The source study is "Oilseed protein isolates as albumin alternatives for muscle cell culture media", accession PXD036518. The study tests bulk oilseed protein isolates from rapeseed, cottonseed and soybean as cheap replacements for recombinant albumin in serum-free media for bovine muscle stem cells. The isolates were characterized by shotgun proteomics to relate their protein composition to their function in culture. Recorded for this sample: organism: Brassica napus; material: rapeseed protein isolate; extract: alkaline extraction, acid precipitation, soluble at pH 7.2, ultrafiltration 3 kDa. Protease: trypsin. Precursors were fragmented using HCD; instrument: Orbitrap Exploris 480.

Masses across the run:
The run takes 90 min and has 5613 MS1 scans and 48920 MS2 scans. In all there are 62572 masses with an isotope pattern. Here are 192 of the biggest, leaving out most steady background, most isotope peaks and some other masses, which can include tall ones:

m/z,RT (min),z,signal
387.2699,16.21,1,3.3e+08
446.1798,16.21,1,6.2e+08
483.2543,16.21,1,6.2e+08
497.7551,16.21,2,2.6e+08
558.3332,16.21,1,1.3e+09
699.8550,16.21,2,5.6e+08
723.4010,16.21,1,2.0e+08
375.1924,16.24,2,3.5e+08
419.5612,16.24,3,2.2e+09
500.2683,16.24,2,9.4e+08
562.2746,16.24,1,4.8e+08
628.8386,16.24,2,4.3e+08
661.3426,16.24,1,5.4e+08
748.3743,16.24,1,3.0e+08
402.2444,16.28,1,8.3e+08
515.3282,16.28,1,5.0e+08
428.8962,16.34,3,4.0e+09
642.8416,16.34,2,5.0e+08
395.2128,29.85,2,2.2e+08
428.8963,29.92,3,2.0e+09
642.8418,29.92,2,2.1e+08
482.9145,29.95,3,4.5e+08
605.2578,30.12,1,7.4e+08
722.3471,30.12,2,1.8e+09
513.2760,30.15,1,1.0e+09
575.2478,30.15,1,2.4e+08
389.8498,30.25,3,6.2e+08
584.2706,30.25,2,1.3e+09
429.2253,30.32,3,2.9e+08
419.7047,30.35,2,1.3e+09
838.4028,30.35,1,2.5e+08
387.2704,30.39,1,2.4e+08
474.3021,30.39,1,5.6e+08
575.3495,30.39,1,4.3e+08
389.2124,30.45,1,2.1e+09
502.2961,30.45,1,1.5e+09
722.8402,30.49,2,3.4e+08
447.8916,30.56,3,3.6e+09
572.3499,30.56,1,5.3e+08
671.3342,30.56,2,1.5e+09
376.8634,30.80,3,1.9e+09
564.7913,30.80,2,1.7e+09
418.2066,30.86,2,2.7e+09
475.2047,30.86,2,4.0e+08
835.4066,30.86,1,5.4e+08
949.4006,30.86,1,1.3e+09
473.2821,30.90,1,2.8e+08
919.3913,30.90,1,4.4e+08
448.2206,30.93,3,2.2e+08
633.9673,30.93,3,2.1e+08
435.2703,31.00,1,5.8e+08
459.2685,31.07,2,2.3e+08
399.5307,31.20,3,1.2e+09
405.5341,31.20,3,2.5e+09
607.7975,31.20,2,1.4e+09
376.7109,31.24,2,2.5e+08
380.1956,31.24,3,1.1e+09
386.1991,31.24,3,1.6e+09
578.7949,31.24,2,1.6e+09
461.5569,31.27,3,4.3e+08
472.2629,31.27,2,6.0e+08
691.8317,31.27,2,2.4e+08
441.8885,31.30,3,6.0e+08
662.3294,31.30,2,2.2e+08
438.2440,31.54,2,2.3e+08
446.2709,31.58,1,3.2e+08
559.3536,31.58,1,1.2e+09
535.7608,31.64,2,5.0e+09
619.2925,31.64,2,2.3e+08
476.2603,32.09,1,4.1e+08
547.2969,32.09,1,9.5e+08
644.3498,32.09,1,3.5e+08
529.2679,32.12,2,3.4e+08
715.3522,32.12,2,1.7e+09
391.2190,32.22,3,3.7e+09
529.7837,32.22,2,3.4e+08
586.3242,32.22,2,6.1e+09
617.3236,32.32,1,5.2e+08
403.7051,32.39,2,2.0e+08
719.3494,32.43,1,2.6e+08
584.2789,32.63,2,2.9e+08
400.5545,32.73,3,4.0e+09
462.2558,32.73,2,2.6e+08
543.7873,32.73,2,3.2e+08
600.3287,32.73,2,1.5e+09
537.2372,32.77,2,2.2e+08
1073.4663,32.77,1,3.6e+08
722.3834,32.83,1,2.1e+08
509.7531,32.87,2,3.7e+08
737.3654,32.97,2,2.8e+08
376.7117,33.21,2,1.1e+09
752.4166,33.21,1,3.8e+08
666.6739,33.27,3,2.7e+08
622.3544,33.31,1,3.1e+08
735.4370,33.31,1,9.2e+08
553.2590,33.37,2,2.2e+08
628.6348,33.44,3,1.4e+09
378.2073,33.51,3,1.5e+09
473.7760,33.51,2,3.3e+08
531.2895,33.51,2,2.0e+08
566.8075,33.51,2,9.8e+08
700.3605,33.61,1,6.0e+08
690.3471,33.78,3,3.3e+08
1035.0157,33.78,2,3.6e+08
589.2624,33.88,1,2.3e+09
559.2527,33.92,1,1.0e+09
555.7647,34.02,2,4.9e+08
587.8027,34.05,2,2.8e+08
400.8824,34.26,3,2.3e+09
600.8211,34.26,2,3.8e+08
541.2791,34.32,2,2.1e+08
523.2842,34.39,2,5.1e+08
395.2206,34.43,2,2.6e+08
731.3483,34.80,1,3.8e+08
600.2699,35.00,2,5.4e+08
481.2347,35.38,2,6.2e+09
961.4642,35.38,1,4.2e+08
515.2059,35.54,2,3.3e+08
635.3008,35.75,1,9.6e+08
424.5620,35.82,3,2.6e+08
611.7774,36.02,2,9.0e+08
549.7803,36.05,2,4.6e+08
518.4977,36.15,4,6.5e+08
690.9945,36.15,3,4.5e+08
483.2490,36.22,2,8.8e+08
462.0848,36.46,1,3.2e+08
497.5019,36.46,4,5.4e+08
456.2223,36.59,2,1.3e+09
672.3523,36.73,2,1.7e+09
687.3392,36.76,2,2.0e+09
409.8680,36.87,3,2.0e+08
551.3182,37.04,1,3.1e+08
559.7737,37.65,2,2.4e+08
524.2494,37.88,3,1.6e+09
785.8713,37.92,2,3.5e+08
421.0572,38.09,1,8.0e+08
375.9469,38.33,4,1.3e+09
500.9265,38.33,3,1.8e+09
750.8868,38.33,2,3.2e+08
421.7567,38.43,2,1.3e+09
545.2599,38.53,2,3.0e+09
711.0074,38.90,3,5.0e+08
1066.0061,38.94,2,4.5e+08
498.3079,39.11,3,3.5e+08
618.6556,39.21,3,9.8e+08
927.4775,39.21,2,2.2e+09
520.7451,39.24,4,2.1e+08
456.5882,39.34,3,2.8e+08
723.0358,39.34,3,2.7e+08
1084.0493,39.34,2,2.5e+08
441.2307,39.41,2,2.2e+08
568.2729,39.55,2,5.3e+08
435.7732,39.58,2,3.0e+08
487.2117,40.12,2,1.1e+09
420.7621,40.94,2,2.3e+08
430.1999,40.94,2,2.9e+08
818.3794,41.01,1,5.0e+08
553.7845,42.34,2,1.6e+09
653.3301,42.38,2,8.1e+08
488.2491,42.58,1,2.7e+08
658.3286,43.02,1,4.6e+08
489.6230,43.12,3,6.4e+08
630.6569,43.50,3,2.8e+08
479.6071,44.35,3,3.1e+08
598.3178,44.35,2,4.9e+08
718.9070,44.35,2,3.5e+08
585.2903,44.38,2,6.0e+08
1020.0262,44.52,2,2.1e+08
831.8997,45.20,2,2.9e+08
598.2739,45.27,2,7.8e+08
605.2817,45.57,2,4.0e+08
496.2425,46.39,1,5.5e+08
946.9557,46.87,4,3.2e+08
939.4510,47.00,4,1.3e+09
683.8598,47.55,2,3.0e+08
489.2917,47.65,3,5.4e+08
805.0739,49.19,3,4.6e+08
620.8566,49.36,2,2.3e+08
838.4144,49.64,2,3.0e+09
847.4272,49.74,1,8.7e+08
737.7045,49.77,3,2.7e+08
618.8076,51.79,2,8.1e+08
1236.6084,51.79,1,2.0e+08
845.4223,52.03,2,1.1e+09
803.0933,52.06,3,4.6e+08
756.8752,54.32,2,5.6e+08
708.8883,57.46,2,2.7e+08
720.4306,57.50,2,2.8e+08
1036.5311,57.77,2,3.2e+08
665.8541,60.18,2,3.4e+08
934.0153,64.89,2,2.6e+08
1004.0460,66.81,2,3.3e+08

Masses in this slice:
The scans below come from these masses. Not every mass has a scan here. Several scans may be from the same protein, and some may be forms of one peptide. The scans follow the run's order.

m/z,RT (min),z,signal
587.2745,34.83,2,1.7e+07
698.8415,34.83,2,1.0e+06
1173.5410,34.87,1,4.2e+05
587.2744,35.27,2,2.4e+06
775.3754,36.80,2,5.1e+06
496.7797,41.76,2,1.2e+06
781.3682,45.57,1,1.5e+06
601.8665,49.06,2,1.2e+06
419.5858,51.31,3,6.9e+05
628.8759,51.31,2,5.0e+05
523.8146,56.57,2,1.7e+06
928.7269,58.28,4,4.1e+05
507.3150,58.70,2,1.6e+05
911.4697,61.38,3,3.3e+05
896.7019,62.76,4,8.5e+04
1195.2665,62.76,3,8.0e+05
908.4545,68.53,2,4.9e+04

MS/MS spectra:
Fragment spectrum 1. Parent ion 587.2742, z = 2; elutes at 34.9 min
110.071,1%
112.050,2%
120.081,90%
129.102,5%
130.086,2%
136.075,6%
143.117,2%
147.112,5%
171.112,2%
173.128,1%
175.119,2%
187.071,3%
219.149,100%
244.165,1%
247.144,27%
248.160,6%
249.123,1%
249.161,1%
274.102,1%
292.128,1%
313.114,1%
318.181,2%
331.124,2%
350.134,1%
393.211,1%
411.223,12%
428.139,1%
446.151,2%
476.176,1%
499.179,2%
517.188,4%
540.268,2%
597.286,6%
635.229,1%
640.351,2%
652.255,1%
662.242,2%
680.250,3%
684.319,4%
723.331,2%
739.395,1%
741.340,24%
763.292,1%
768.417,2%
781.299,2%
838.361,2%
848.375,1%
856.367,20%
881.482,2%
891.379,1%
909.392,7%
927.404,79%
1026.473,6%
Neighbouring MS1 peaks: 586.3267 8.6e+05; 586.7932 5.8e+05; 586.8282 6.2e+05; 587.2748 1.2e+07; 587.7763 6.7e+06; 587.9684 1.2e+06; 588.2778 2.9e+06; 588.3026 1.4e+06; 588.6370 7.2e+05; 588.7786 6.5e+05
Peaks accounted for: [(147.112, "y1 +K"), (248.160, "y2 +T"), (411.223, "y3 +Y"), (540.268, "y4 +E"), (597.286, "y5 +G"), (684.319, "y6 +S"), (741.340, "y7 +G"), (856.367, "y8 +D"), (927.404, "y9 +A"), (1026.473, "y10 +V"), (247.144, "b2 +FV"), (318.181, "b3 +A"), (129.102, "y1-18"), (130.086, "y1-17"), (393.211, "y3-18"), (723.331, "y7-18"), (838.361, "y8-18"), (909.392, "y9-18"), (219.149, "a2"), (143.117, "internal VA-28"), (171.112, "internal VA"), (187.071, "internal AD"), (274.102, "internal SGE"), (331.124, "internal ADGS"), (350.134, "internal GEY"), (120.081, "F immonium"), (136.075, "Y immonium")]
Ranked matches:
#1 FVADGSGEYTK, 99%

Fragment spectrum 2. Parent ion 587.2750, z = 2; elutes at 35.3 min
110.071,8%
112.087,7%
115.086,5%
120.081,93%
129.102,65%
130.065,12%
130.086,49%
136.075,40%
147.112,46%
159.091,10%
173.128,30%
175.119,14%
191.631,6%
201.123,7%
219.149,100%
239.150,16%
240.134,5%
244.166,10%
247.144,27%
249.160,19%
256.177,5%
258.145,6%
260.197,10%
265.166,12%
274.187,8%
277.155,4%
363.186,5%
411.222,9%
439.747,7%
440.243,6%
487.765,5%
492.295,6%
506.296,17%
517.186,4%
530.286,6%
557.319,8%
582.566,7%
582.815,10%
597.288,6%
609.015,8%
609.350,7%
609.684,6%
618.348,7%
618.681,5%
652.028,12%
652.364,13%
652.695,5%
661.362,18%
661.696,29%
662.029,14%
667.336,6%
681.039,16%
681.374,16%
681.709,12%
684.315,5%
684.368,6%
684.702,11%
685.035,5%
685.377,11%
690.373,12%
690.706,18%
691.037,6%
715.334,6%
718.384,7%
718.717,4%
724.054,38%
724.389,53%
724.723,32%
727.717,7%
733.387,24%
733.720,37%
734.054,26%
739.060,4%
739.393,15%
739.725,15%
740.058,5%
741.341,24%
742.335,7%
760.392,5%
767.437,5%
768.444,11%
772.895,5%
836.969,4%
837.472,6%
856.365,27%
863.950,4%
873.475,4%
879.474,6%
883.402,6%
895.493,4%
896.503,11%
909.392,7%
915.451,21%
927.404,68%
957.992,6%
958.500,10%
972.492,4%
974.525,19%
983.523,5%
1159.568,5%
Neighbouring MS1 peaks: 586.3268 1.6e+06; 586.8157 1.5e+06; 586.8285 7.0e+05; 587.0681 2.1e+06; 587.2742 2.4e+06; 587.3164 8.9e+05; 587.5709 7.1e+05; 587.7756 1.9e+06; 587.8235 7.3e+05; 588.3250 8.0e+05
Same precursor as scan 1 and at about the same time. The peaks in common include that scan's b2, y1, y3, y5, y6, y7, y8 and y9.
Peaks accounted for: [(147.112, "y1 +K"), (411.222, "y3 +YT"), (597.288, "y5 +GE"), (684.315, "y6 +S"), (741.341, "y7 +G"), (856.365, "y8 +D"), (927.404, "y9 +A"), (247.144, "b2 +FV"), (129.102, "y1-18"), (130.086, "y1-17"), (909.392, "y9-18"), (219.149, "a2"), (120.081, "F immonium"), (136.075, "Y immonium")]
Ranked matches:
#1 FVADGSGEYTK, 99%

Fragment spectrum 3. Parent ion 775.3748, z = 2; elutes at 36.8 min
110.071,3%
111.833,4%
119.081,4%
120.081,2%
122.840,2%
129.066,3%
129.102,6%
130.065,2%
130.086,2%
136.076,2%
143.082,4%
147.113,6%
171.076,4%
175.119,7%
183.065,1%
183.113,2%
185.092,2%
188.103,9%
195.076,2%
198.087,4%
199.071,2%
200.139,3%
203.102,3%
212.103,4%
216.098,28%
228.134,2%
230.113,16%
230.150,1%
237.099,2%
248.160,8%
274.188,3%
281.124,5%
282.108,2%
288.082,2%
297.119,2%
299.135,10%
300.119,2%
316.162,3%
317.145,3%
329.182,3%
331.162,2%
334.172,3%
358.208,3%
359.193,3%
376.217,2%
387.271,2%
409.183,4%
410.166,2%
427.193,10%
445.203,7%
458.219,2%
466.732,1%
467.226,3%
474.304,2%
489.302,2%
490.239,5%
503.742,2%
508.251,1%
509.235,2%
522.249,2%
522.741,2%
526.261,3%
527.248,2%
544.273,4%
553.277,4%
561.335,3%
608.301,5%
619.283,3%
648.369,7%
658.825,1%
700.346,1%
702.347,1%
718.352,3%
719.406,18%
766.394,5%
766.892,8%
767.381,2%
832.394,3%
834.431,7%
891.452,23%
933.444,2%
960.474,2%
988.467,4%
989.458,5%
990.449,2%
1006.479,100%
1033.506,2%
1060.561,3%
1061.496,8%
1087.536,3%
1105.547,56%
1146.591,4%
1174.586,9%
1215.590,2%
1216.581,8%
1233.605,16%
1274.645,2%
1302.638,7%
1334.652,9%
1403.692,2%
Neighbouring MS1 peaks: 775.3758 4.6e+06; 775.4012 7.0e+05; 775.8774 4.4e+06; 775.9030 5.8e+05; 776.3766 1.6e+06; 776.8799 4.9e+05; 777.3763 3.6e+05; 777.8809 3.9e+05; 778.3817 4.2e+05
Peaks accounted for: [(175.119, "y1 +R"), (274.188, "y2 +V"), (387.271, "y3 +I"), (474.304, "y4 +S"), (561.335, "y5 +S"), (648.369, "y6 +S"), (719.406, "y7 +A"), (834.431, "y8 +D"), (891.452, "y9 +G"), (1006.479, "y10 +N[Deamidated]"), (503.742, "y10^2"), (1105.547, "y11 +V"), (553.277, "y11^2"), (1233.605, "y12 +Q"), (1334.652, "y13 +T"), (718.352, "y14^2 +T"), (216.098, "b2 +NT"), (317.145, "b3 +T"), (445.203, "b4 +Q"), (544.273, "b5 +V"), (988.467, "y10-18"), (989.458, "y10-17"), (1087.536, "y11-18"), (1215.590, "y12-18"), (1216.581, "y12-17"), (608.301, "y12-18^2"), (658.825, "y13-18^2"), (198.087, "b2-18"), (199.071, "b2-17"), (299.135, "b3-18"), (300.119, "b3-17"), (427.193, "b4-18"), (526.261, "b5-18"), (527.248, "b5-17"), (188.103, "a2"), (185.092, "internal TT-18"), (200.139, "internal QV-28"), (203.102, "internal TT"), (212.103, "internal TQ-18"), (228.134, "internal QV"), (230.113, "internal TQ"), (288.082, "internal N[Deamidated]GD"), (329.182, "internal TQV"), (331.162, "internal TTQ")]
Ranked matches:
#1 NTTQVN[Deamidated]GDASSSIVR, 99%

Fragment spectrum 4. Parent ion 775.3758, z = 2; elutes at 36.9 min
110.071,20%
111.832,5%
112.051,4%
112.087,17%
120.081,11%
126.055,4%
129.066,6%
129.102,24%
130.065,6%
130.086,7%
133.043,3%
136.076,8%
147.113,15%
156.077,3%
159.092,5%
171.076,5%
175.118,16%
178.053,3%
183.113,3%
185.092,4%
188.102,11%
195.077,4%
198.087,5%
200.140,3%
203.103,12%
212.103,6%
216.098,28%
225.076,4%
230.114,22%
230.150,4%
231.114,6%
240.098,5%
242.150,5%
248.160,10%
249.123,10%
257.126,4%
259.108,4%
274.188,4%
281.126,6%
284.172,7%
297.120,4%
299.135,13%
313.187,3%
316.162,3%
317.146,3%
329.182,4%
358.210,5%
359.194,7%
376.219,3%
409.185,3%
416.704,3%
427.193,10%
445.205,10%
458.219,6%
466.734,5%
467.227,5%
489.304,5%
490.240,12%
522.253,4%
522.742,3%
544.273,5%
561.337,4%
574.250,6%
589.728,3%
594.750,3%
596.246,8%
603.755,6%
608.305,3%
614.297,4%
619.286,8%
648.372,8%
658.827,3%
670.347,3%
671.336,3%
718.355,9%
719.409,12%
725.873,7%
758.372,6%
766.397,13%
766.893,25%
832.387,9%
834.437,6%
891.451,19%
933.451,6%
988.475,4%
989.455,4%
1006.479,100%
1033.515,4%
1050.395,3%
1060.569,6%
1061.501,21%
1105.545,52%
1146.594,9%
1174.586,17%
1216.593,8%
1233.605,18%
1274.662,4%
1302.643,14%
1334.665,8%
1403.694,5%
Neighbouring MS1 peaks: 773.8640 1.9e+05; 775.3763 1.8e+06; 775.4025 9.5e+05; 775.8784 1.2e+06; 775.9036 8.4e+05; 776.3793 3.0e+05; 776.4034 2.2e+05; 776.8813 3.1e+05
The same precursor as scan 3 and at about the same time. Recurring here: scan 3's y7, y8, y9, y10, y11, y12, y13 and y14^2.
Peaks accounted for: [(175.118, "y1 +R"), (274.188, "y2 +V"), (561.337, "y5 +SSI"), (648.372, "y6 +S"), (719.409, "y7 +A"), (834.437, "y8 +D"), (891.451, "y9 +G"), (1006.479, "y10 +N[Deamidated]"), (1105.545, "y11 +V"), (1233.605, "y12 +Q"), (1334.665, "y13 +T"), (718.355, "y14^2 +T"), (216.098, "b2 +NT"), (317.146, "b3 +T"), (445.205, "b4 +Q"), (544.273, "b5 +V"), (988.475, "y10-18"), (989.455, "y10-17"), (1216.593, "y12-17"), (608.305, "y12-18^2"), (658.827, "y13-18^2"), (198.087, "b2-18"), (299.135, "b3-18"), (427.193, "b4-18"), (188.102, "a2"), (185.092, "internal TT-18"), (203.103, "internal TT"), (212.103, "internal TQ-18"), (230.114, "internal TQ"), (329.182, "internal TQV"), (112.087, "R-17 immonium")]
Ranked matches:
#1 NTTQVN[Deamidated]GDASSSIVR, 99%

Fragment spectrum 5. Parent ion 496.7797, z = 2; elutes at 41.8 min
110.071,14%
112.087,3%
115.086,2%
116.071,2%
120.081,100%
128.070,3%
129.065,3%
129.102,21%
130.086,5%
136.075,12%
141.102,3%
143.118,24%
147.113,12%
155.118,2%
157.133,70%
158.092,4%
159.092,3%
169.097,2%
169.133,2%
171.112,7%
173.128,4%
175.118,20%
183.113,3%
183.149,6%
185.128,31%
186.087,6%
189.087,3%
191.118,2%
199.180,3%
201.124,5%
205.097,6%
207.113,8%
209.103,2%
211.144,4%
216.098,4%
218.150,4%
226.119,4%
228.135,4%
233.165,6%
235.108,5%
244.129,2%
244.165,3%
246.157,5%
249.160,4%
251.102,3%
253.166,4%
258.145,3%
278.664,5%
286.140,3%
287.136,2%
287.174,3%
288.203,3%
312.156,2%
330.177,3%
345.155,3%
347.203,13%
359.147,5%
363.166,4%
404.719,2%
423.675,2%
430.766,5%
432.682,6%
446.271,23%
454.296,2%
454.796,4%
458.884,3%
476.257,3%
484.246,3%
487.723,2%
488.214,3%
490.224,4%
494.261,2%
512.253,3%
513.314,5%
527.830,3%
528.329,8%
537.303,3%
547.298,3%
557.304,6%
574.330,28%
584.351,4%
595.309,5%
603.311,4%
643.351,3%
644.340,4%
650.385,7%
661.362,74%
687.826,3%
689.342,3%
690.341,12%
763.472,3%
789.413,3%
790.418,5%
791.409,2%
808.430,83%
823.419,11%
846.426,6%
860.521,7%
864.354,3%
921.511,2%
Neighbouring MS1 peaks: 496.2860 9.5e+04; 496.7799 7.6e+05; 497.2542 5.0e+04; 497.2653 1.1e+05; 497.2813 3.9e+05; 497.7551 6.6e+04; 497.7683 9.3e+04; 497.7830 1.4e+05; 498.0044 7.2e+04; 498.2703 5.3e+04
Peaks accounted for: [(175.118, "y1 +R"), (246.157, "y2 +A"), (347.203, "y3 +T"), (446.271, "y4 +V"), (574.330, "y5 +Q"), (661.362, "y6 +S"), (808.430, "y7 +F"), (404.719, "y7^2"), (921.511, "y8 +L"), (185.128, "b2 +AL"), (158.092, "y1-17"), (330.177, "y3-17"), (557.304, "y5-17"), (278.664, "y5-18^2"), (643.351, "y6-18"), (644.340, "y6-17"), (790.418, "y7-18"), (791.409, "y7-17"), (157.133, "a2"), (173.128, "internal VT-28"), (183.113, "internal VT-18"), (201.124, "internal VT"), (207.113, "internal FS-28"), (216.098, "internal SQ"), (228.135, "internal QV"), (235.108, "internal FS"), (345.155, "internal FSQ-18"), (363.166, "internal FSQ"), (112.087, "R-17 immonium"), (120.081, "F immonium")]
Ranked matches:
#1 ALFSQVTAR, 99%
Further peaks fit a co-eluting peptide: FGVSIEGER, charge 2, m/z 497.25; its peaks: b2 205.097, y4 490.224, y5 603.311, b7 690.341, y7 789.413, y8 846.426

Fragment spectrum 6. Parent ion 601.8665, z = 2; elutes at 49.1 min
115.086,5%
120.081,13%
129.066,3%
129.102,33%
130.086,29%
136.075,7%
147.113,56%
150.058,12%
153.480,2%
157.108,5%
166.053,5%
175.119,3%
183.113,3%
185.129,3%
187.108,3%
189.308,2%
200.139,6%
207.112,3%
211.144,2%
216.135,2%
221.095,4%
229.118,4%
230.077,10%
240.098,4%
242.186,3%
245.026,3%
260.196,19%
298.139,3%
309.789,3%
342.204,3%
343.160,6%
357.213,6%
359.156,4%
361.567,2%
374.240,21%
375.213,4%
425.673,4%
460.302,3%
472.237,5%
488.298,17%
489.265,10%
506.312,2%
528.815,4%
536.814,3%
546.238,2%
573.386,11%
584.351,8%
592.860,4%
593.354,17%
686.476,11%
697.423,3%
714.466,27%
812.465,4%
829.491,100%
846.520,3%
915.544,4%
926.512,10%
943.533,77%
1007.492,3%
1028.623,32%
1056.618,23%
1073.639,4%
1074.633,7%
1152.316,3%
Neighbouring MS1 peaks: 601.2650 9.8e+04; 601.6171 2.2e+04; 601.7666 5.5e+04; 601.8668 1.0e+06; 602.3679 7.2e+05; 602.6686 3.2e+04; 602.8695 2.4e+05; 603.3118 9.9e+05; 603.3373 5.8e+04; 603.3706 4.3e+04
Peaks accounted for: [(147.113, "y1 +K"), (260.196, "y2 +L"), (374.240, "y3 +N"), (489.265, "y4 +D"), (375.213, "b3 +RFA"), (488.298, "b4 +L"), (714.466, "b6 +LI"), (829.491, "b7 +D"), (943.533, "b8 +N"), (1056.618, "b9 +L"), (528.815, "b9^2"), (129.102, "y1-18"), (130.086, "y1-17"), (242.186, "y2-18"), (357.213, "y3-17"), (472.237, "y4-17"), (697.423, "y6-18"), (584.351, "b5-17"), (812.465, "b7-17"), (926.512, "b8-17"), (460.302, "a4"), (915.544, "a8"), (1028.623, "a9"), (592.860, "prec-18^2"), (593.354, "prec-17^2"), (185.129, "internal AL"), (229.118, "internal ID"), (230.077, "internal DN"), (342.204, "internal LID"), (343.160, "internal IDN"), (120.081, "F immonium")]
Ranked matches:
#1 RFALLIDNLK, 80%
#2 RFALLLDNLK, 20%

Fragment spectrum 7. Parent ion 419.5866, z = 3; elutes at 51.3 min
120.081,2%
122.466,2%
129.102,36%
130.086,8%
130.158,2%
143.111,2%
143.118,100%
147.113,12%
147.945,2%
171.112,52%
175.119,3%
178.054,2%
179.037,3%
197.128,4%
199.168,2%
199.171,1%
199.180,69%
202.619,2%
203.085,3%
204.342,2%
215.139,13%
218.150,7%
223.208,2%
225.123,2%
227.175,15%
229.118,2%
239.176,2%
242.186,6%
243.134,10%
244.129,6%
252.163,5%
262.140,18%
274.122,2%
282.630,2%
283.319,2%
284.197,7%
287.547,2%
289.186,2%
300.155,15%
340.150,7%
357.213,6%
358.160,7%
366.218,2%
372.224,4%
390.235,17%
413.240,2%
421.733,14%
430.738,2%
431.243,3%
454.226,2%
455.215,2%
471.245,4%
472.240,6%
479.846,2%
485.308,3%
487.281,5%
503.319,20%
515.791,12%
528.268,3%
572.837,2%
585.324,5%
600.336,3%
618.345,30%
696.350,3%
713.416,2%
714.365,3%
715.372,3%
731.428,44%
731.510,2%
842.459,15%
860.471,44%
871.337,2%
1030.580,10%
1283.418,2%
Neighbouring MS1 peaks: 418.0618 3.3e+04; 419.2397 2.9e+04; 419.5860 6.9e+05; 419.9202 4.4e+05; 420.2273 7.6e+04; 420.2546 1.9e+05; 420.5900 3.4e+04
Peaks accounted for: [(147.113, "y1 +K"), (262.140, "y2 +D"), (390.235, "y3 +K"), (503.319, "y4 +L"), (252.163, "y4^2"), (618.345, "y5 +D"), (731.428, "y6 +L"), (366.218, "y6^2"), (860.471, "y7 +E"), (430.738, "y7^2"), (487.281, "y8^2 +L"), (1030.580, "y9 +G"), (515.791, "y9^2"), (227.175, "b2 +LL"), (284.197, "b3 +G"), (129.102, "y1-18"), (130.086, "y1-17"), (244.129, "y2-18"), (372.224, "y3-18"), (485.308, "y4-18"), (600.336, "y5-18"), (713.416, "y6-18"), (357.213, "y6-18^2"), (842.459, "y7-18"), (421.733, "y7-18^2"), (199.180, "a2"), (143.118, "internal LG-28"), (171.112, "internal LG"), (215.139, "internal LE-28"), (225.123, "internal LE-18"), (229.118, "internal LD"), (242.186, "internal LK"), (243.134, "internal LE"), (300.155, "internal GLE"), (340.150, "internal ELD-18"), (358.160, "internal ELD"), (413.240, "internal LGLE"), (471.245, "internal LELD"), (472.240, "internal DLKD")]
Ranked matches:
#1 LLGLELDLKDK, 99%

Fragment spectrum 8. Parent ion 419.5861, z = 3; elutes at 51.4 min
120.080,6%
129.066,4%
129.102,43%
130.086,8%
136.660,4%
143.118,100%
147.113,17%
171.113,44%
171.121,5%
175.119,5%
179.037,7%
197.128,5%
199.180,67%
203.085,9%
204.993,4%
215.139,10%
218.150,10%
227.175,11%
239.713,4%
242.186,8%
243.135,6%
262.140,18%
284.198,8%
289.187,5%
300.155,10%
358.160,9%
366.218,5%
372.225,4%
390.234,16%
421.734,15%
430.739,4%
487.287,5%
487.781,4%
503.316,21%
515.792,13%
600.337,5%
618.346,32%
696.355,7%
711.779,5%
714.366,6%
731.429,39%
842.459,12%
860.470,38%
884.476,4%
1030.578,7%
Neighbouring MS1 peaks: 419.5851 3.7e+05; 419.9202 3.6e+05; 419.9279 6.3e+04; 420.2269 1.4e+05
Same precursor as scan 7 and at about the same time. Recurring here: scan 7's y5, y6, y6^2, y7, y7^2, y8^2, y9 and y9^2.
Peaks accounted for: [(147.113, "y1 +K"), (262.140, "y2 +D"), (390.234, "y3 +K"), (503.316, "y4 +L"), (618.346, "y5 +D"), (731.429, "y6 +L"), (366.218, "y6^2"), (860.470, "y7 +E"), (430.739, "y7^2"), (487.287, "y8^2 +L"), (1030.578, "y9 +G"), (515.792, "y9^2"), (227.175, "b2 +LL"), (284.198, "b3 +G"), (129.102, "y1-18"), (130.086, "y1-17"), (372.225, "y3-18"), (600.337, "y5-18"), (842.459, "y7-18"), (421.734, "y7-18^2"), (199.180, "a2"), (143.118, "internal LG-28"), (171.113, "internal LG"), (215.139, "internal LE-28"), (242.186, "internal LK"), (243.135, "internal LE"), (300.155, "internal GLE"), (358.160, "internal ELD")]
Ranked matches:
#1 LLGLELDLKDK, 99%

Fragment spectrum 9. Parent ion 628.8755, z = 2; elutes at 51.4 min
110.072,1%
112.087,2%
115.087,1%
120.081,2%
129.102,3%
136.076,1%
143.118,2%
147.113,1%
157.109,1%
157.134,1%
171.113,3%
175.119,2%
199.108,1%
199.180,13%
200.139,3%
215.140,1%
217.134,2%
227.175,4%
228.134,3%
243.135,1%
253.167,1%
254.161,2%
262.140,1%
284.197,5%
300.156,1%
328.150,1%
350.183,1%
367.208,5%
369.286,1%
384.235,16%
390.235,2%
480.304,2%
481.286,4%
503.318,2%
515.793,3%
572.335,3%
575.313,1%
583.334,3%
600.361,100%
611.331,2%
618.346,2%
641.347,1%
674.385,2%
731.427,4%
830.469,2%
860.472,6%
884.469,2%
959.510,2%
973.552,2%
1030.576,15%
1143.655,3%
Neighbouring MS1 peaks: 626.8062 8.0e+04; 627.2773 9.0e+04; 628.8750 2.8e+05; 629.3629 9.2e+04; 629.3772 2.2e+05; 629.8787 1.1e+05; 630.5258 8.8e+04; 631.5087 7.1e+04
Same neutral mass as scan 8, in a different charge state and at about the same time. The peaks in common include that scan's y2, y3, y4, y5, y6, y7, y9 and y9^2.
Peaks accounted for: [(147.113, "y1 +K"), (262.140, "y2 +D"), (390.235, "y3 +K"), (503.318, "y4 +L"), (618.346, "y5 +D"), (731.427, "y6 +L"), (860.472, "y7 +E"), (973.552, "y8 +L"), (1030.576, "y9 +G"), (515.793, "y9^2"), (1143.655, "y10 +L"), (572.335, "y10^2"), (227.175, "b2 +LL"), (284.197, "b3 +G"), (129.102, "y1-18"), (199.180, "a2"), (300.156, "internal GLE")]
Ranked matches:
#1 LLGLELDLKDK, 99%

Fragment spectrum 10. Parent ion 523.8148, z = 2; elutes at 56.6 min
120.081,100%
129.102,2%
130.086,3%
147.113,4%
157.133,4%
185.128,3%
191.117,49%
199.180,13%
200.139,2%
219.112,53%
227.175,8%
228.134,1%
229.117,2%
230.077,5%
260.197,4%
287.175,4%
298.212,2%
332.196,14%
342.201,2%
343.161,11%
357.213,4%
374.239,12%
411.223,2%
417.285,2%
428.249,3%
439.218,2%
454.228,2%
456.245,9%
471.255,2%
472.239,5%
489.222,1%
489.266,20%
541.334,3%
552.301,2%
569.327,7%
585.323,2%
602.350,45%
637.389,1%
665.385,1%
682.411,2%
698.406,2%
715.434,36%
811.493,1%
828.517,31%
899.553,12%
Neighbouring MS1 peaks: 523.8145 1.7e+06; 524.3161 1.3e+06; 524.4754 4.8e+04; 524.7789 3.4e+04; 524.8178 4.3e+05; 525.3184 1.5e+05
Peaks accounted for: [(147.113, "y1 +K"), (260.197, "y2 +L"), (374.239, "y3 +N"), (489.266, "y4 +D"), (602.350, "y5 +I"), (715.434, "y6 +L"), (828.517, "y7 +L"), (899.553, "y8 +A"), (219.112, "b2 +FA"), (332.196, "b3 +L"), (129.102, "y1-18"), (130.086, "y1-17"), (357.213, "y3-17"), (471.255, "y4-18"), (472.239, "y4-17"), (585.323, "y5-17"), (698.406, "y6-17"), (811.493, "y7-17"), (191.117, "a2"), (157.133, "internal AL-28"), (185.128, "internal AL"), (199.180, "internal LL-28"), (200.139, "internal NL-28"), (227.175, "internal LL"), (228.134, "internal NL"), (229.117, "internal ID"), (230.077, "internal DN"), (298.212, "internal ALL"), (342.201, "internal LID"), (343.161, "internal IDN"), (456.245, "internal LIDN"), (120.081, "F immonium")]
Ranked matches:
#1 FALLIDNLK, 80%
#2 FALLLDNLK, 20%

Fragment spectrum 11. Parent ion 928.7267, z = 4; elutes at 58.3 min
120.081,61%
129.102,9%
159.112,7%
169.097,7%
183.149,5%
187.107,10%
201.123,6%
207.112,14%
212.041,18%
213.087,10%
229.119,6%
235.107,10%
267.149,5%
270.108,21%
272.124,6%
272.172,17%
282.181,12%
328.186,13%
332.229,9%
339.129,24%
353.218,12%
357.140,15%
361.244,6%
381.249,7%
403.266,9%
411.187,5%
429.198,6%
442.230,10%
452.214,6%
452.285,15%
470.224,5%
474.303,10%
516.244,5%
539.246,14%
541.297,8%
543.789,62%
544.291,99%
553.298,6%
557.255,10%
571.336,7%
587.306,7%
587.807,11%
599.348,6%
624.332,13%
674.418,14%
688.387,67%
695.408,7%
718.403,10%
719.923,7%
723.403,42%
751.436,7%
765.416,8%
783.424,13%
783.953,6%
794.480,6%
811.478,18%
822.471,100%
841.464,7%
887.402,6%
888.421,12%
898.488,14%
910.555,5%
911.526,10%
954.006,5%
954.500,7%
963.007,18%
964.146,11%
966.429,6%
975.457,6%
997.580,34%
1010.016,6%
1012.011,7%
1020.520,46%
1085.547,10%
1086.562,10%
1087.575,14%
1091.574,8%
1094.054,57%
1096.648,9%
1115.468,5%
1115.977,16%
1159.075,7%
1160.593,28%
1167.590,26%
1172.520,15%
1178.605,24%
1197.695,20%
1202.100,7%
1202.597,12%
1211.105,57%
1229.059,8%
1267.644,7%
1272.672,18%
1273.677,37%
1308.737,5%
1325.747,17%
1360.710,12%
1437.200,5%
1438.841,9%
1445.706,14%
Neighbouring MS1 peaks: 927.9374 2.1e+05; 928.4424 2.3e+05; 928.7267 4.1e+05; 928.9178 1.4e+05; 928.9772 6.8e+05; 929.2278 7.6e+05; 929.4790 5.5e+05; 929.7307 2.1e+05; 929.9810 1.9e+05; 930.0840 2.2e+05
Peaks accounted for: [(332.229, "y3 +GKK"), (403.266, "y4 +A"), (474.303, "y5 +A"), (674.418, "y7 +SL"), (811.478, "y8 +H"), (997.580, "y10 +SV"), (1096.648, "y11 +V"), (1197.695, "y12 +T"), (599.348, "y12^2"), (1325.747, "y13 +Q"), (1438.841, "y14 +L"), (719.923, "y14^2"), (783.953, "y15^2 +Q"), (841.464, "y16^2 +D"), (898.488, "y17^2 +N"), (963.007, "y18^2 +E"), (1020.520, "y19^2 +D"), (1094.054, "y20^2 +F"), (1167.590, "y21^2 +F"), (1211.105, "y22^2 +S"), (1267.644, "y23^2 +I"), (1445.706, "y27^2"), (964.146, "y27^3"), (169.097, "b2 +AP"), (282.181, "b3 +I"), (353.218, "b4 +A"), (452.285, "b5 +V"), (624.332, "b7 +GD"), (723.403, "b8 +V"), (822.471, "b9 +V"), (1091.574, "b12 +PDG"), (1178.605, "b13 +S"), (129.102, "y1-18"), (1308.737, "y13-17"), (954.006, "y18-18^2"), (954.500, "y18-17^2"), (1012.011, "y19-17^2"), (1085.547, "y20-17^2"), (1159.075, "y21-17^2"), (1202.100, "y22-18^2"), (1202.597, "y22-17^2"), (1437.200, "y27-17^2"), (1160.593, "b13-18"), (1273.677, "b14-18"), (1360.710, "b15-18"), (695.408, "a8"), (794.480, "a9"), (159.112, "internal VS-28"), (187.107, "internal VS"), (201.123, "internal SI"), (207.112, "internal SF-28"), (213.087, "internal PD"), (235.107, "internal SF"), (270.108, "internal PDG"), (272.124, "internal VGD"), (357.140, "internal PDGS"), (381.249, "internal PIAV"), (470.224, "internal PDGSI"), (553.298, "internal PIAVGD"), (557.255, "internal PDGSIS"), (120.081, "F immonium")]
Ranked matches:
#1 APIAVGDVVPDGSISFFDENDQLQTVSVHSLAAGKK, 99%

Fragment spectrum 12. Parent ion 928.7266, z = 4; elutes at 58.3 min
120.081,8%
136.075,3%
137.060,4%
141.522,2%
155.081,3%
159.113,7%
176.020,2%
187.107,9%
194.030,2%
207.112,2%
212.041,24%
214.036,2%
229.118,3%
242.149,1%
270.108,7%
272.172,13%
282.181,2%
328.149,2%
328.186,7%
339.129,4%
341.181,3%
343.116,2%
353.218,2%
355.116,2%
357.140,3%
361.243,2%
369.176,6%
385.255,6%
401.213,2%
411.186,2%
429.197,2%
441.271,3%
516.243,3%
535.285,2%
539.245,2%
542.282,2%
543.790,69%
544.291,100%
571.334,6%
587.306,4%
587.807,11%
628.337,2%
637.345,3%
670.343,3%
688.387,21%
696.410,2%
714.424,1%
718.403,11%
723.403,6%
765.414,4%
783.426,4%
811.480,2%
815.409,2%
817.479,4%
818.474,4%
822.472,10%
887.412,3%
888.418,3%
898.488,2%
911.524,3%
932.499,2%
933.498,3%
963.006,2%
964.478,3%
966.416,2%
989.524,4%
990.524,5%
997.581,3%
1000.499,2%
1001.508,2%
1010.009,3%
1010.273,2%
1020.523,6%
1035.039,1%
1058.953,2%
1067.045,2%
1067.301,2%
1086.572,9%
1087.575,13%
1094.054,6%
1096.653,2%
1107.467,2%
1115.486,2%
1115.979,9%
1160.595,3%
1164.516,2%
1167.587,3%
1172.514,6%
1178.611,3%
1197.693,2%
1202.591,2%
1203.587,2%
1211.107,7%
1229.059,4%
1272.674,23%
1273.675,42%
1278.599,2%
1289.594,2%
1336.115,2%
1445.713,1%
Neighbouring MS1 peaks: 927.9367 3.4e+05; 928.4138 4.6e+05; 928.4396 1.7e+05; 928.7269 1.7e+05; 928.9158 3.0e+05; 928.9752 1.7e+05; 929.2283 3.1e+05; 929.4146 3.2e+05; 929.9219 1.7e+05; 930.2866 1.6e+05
Same precursor as scan 11 and at about the same time. Shared peaks include that scan's y12, y17^2, y18^2, y19^2, y20^2, y21^2, y22^2 and y27^2.
Peaks accounted for: [(811.480, "y8"), (997.581, "y10 +SV"), (1096.653, "y11 +V"), (1197.693, "y12 +T"), (898.488, "y17^2"), (963.006, "y18^2 +E"), (1020.523, "y19^2 +D"), (1094.054, "y20^2 +F"), (1167.587, "y21^2 +F"), (1211.107, "y22^2 +S"), (1445.713, "y27^2"), (282.181, "b3 +API"), (353.218, "b4 +A"), (723.403, "b8"), (822.472, "b9 +V"), (1178.611, "b13"), (385.255, "y4-18"), (1202.591, "y22-17^2"), (1160.595, "b13-18"), (1273.675, "b14-18"), (120.081, "F immonium")]
Ranked matches:
#1 APIAVGDVVPDGSISFFDENDQLQTVSVHSLAAGKK, 90%

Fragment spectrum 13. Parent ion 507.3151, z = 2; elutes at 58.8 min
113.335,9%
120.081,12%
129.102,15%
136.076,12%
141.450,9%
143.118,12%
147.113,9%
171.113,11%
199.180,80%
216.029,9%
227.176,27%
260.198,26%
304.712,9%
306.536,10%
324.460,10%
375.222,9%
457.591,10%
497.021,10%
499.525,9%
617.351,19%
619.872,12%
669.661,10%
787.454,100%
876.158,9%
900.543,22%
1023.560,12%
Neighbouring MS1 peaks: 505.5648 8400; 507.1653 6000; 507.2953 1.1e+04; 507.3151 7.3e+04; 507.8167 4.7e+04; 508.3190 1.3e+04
Relative to scan 9, this peptide measures about 243.12 Da lighter. Shared peaks include scan 9's b2 and y1. Shifted by that mass: scan 9's y4 to 260.198 (y2 here), y5 to 375.222 (y3 here), y7 to 617.351 (y5 here), y9 to 787.454 (y7 here), y10 to 900.543 (y8 here).
Peaks accounted for: [(147.113, "y1 +K"), (260.198, "y2 +L"), (375.222, "y3 +D"), (617.351, "y5 +EL"), (787.454, "y7 +GL"), (900.543, "y8 +L"), (227.176, "b2 +LL"), (129.102, "y1-18"), (199.180, "a2"), (143.118, "internal LG-28"), (171.113, "internal LG")]
Ranked matches:
#1 LLGLELDLK, 99%

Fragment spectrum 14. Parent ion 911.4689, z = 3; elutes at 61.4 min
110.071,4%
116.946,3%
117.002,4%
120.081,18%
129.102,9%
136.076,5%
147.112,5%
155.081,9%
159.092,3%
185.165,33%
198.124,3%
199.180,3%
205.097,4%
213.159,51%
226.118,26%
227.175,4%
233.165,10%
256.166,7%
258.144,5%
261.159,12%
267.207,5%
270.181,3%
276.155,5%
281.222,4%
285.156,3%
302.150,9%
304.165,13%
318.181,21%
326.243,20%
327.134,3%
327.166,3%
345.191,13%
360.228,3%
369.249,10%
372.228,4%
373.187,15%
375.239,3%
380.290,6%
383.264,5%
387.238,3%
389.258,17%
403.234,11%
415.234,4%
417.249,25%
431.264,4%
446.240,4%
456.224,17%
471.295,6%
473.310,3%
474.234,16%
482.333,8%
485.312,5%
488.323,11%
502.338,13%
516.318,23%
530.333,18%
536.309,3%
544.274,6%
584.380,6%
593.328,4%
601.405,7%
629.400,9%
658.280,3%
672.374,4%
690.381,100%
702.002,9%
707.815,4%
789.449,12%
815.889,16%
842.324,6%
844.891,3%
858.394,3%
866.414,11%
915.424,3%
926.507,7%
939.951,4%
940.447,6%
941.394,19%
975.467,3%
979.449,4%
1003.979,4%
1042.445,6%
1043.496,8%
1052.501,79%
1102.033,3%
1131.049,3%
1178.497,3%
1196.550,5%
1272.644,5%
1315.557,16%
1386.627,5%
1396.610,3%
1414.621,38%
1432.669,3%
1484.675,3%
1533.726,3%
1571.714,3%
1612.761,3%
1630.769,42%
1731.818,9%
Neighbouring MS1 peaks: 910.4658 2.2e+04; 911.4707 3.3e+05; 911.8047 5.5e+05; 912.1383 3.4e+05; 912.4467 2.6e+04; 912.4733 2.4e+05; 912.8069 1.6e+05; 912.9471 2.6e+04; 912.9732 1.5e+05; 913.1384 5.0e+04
Peaks accounted for: [(147.112, "y1 +K"), (276.155, "y2 +E"), (536.309, "y4 +FI"), (593.328, "y5 +G"), (690.381, "y6 +P"), (789.449, "y7 +V"), (926.507, "y8 +H"), (1272.644, "y11 +SMQ"), (1432.669, "y12 +C[Carbamidomethyl]"), (1533.726, "y13 +T"), (1630.769, "y14 +P"), (815.889, "y14^2"), (1731.818, "y15 +T"), (866.414, "y15^2"), (939.951, "y16^2 +F"), (975.467, "y17^2 +A"), (1003.979, "y18^2 +G"), (1052.501, "y19^2 +P"), (1102.033, "y20^2 +V"), (213.159, "b2 +VI"), (326.243, "b3 +L"), (473.310, "b4 +F"), (530.333, "b5 +G"), (629.400, "b6 +V"), (129.102, "y1-18"), (258.144, "y2-18"), (672.374, "y6-18"), (1612.761, "y14-18"), (1043.496, "y19-18^2"), (185.165, "a2"), (502.338, "a5"), (601.405, "a6"), (155.081, "internal PG"), (199.180, "internal IL-28"), (205.097, "internal FG"), (226.118, "internal PGA"), (227.175, "internal IL"), (233.165, "internal LF-28"), (261.159, "internal LF"), (302.150, "internal PGF"), (304.165, "internal FGV"), (318.181, "internal LFG"), (373.187, "internal PGAF"), (415.234, "internal PGFI"), (417.249, "internal LFGV"), (431.264, "internal ILFG"), (474.234, "internal PGAFT"), (544.274, "internal PGFIE"), (110.071, "H immonium"), (120.081, "F immonium"), (940.447, "y16^2 iso1")]
Ranked matches:
#1 VILFGVPGAFTPTC[Carbamidomethyl]SMQHVPGFIEK, 99%

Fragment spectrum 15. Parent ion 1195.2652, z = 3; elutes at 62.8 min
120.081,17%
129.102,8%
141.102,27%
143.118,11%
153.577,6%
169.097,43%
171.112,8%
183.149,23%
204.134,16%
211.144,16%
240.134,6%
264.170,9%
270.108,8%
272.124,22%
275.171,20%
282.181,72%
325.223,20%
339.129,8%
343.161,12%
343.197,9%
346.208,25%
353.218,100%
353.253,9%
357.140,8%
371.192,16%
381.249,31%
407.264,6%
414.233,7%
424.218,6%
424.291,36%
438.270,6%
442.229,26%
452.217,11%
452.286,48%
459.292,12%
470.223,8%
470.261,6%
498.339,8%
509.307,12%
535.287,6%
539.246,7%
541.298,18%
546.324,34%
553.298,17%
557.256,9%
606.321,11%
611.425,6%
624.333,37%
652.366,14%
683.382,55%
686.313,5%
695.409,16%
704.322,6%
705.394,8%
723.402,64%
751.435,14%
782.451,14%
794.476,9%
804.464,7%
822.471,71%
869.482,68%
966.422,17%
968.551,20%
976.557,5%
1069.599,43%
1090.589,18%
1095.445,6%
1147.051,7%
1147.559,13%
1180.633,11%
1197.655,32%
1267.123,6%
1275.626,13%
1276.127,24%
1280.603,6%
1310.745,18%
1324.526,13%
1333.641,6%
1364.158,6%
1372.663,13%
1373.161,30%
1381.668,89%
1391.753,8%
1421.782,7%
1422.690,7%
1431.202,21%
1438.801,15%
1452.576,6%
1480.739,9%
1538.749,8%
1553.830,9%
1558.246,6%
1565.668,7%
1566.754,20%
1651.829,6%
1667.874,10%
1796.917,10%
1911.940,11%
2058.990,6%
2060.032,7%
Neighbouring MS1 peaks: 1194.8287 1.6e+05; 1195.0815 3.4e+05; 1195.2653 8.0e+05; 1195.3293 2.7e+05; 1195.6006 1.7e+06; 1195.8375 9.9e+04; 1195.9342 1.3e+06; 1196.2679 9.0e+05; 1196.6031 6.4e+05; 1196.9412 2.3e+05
Relative to scan 12, the neutral mass is about 128.10 Da lighter. Shared peaks include that scan's b3, b4, b8 and b9. Moved by the same mass, divided by the ion's charge: that scan's y8 to 683.382 (y7 here), y10 to 869.482 (y9 here), y11 to 968.551 (y10 here), y12 to 1069.599 (y11 here), y22^2 to 1147.051 (y21^2 here).
Peaks accounted for: [(204.134, "y2 +GK"), (275.171, "y3 +A"), (346.208, "y4 +A"), (459.292, "y5 +L"), (546.324, "y6 +S"), (683.382, "y7 +H"), (782.451, "y8 +V"), (869.482, "y9 +S"), (968.551, "y10 +V"), (1069.599, "y11 +T"), (1197.655, "y12 +Q"), (1310.745, "y13 +L"), (1438.801, "y14 +Q"), (1553.830, "y15 +D"), (1667.874, "y16 +N"), (1796.917, "y17 +E"), (1911.940, "y18 +D"), (2058.990, "y19 +F"), (1147.051, "y21^2 +SF"), (1275.626, "y24^2 +GSI"), (1381.668, "y26^2 +PD"), (1431.202, "y27^2 +V"), (1480.739, "y28^2 +V"), (1566.754, "y30^2 +GD"), (169.097, "b2 +AP"), (282.181, "b3 +I"), (353.218, "b4 +A"), (452.286, "b5 +V"), (509.307, "b6 +G"), (624.333, "b7 +D"), (723.402, "b8 +V"), (822.471, "b9 +V"), (129.102, "y1-18"), (1180.633, "y12-17"), (1421.782, "y14-17"), (1267.123, "y24-17^2"), (1372.663, "y26-18^2"), (1373.161, "y26-17^2"), (1422.690, "y27-17^2"), (1558.246, "y30-17^2"), (264.170, "b3-18"), (606.321, "b7-18"), (705.394, "b8-18"), (804.464, "b9-18"), (141.102, "a2"), (325.223, "a4"), (424.291, "a5"), (695.409, "a8"), (794.476, "a9"), (143.118, "internal AV-28"), (171.112, "internal AV"), (183.149, "internal PI-28"), (211.144, "internal PI"), (270.108, "internal PDG"), (272.124, "internal VGD"), (343.161, "internal AVGD"), (343.197, "internal LQT"), (357.140, "internal PDGS"), (371.192, "internal VGDV"), (381.249, "internal PIAV"), (438.270, "internal PIAVG"), (470.223, "internal PDGSI"), (553.298, "internal PIAVGD"), (557.256, "internal PDGSIS"), (120.081, "F immonium"), (1147.559, "y21^2 iso1"), (1276.127, "y24^2 iso1")]
Ranked matches:
#1 APIAVGDVVPDGSISFFDENDQLQTVSVHSLAAGK, 99%

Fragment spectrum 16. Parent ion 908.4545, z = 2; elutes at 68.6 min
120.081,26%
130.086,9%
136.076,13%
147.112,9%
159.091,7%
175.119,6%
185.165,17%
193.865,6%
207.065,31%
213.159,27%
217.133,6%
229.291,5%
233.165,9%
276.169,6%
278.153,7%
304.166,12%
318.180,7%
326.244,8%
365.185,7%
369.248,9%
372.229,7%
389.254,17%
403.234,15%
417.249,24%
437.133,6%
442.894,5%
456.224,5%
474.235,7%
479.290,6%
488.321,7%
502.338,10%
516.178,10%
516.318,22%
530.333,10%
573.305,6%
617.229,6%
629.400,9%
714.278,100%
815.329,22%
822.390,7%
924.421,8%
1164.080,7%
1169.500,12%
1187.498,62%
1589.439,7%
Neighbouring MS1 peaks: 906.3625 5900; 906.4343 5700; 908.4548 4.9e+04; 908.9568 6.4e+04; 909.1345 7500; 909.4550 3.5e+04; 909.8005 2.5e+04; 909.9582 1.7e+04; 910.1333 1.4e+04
Peaks accounted for: [(147.112, "y1 +K"), (278.153, "y2 +M"), (365.185, "y3 +S"), (516.178, "y4 +C[Trioxidation]"), (617.229, "y5 +T"), (714.278, "y6 +P"), (815.329, "y7 +T"), (1187.498, "y11"), (213.159, "b2 +VI"), (326.244, "b3 +L"), (530.333, "b5 +FG"), (629.400, "b6 +V"), (130.086, "y1-17"), (1169.500, "y11-18"), (185.165, "a2"), (502.338, "a5"), (304.166, "internal FGV"), (318.180, "internal LFG"), (417.249, "internal LFGV"), (437.133, "internal PTC[Trioxidation]S"), (474.235, "internal PGAFT"), (120.081, "F immonium")]
Ranked matches:
#1 VILFGVPGAFTPTC[Trioxidation]SMK, 90%

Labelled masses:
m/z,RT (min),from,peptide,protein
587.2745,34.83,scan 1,FVADGSGEYTK,Glutaredoxin-dependent peroxiredoxin (A0ABQ8E8P8)
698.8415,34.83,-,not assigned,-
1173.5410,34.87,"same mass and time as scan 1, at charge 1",FVADGSGEYTK,Glutaredoxin-dependent peroxiredoxin (A0ABQ8E8P8)
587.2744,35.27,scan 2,FVADGSGEYTK,Glutaredoxin-dependent peroxiredoxin (A0ABQ8E8P8)
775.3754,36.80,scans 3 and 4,NTTQVN[Deamidated]GDASSSIVR,CN hydrolase domain-containing protein (A0ABQ8DS48)
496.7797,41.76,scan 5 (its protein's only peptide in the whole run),ALFSQVTAR,hypothetical protein (A0A078FEB8) (rests on one peptide)
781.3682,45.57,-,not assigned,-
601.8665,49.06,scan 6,RFALLIDNLK (I or L uncertain),Glutaredoxin-dependent peroxiredoxin (A0ABQ8E8P8)
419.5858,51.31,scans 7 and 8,LLGLELDLKDK,Glutaredoxin-dependent peroxiredoxin (A0ABQ8E8P8)
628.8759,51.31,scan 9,LLGLELDLKDK,Glutaredoxin-dependent peroxiredoxin (A0ABQ8E8P8)
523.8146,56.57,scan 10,FALLIDNLK (I or L uncertain),Glutaredoxin-dependent peroxiredoxin (A0ABQ8E8P8)
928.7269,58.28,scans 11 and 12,APIAVGDVVPDGSISFFDENDQLQTVSVHSLAAGKK,Glutaredoxin-dependent peroxiredoxin (A0ABQ8E8P8)
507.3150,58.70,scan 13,LLGLELDLK,Glutaredoxin-dependent peroxiredoxin (A0ABQ8E8P8)
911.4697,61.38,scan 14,VILFGVPGAFTPTC[Carbamidomethyl]SMQHVPGFIEK,Glutaredoxin-dependent peroxiredoxin (A0ABQ8E8P8)
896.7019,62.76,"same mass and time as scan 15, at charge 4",APIAVGDVVPDGSISFFDENDQLQTVSVHSLAAGK,Glutaredoxin-dependent peroxiredoxin (A0ABQ8E8P8)
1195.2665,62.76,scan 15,APIAVGDVVPDGSISFFDENDQLQTVSVHSLAAGK,Glutaredoxin-dependent peroxiredoxin (A0ABQ8E8P8)
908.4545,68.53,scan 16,VILFGVPGAFTPTC[Trioxidation]SMK,a variant or close relative of Glutaredoxin-dependent peroxiredoxin (A0ABQ8E8P8)

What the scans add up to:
- Scans 1, 2, 6, 7, 8, 9, 10, 11, 12, 13, 14, 15 and 16: 9 peptides of Glutaredoxin-dependent peroxiredoxin (HID58_005456, A0ABQ8E8P8) or of its close relatives.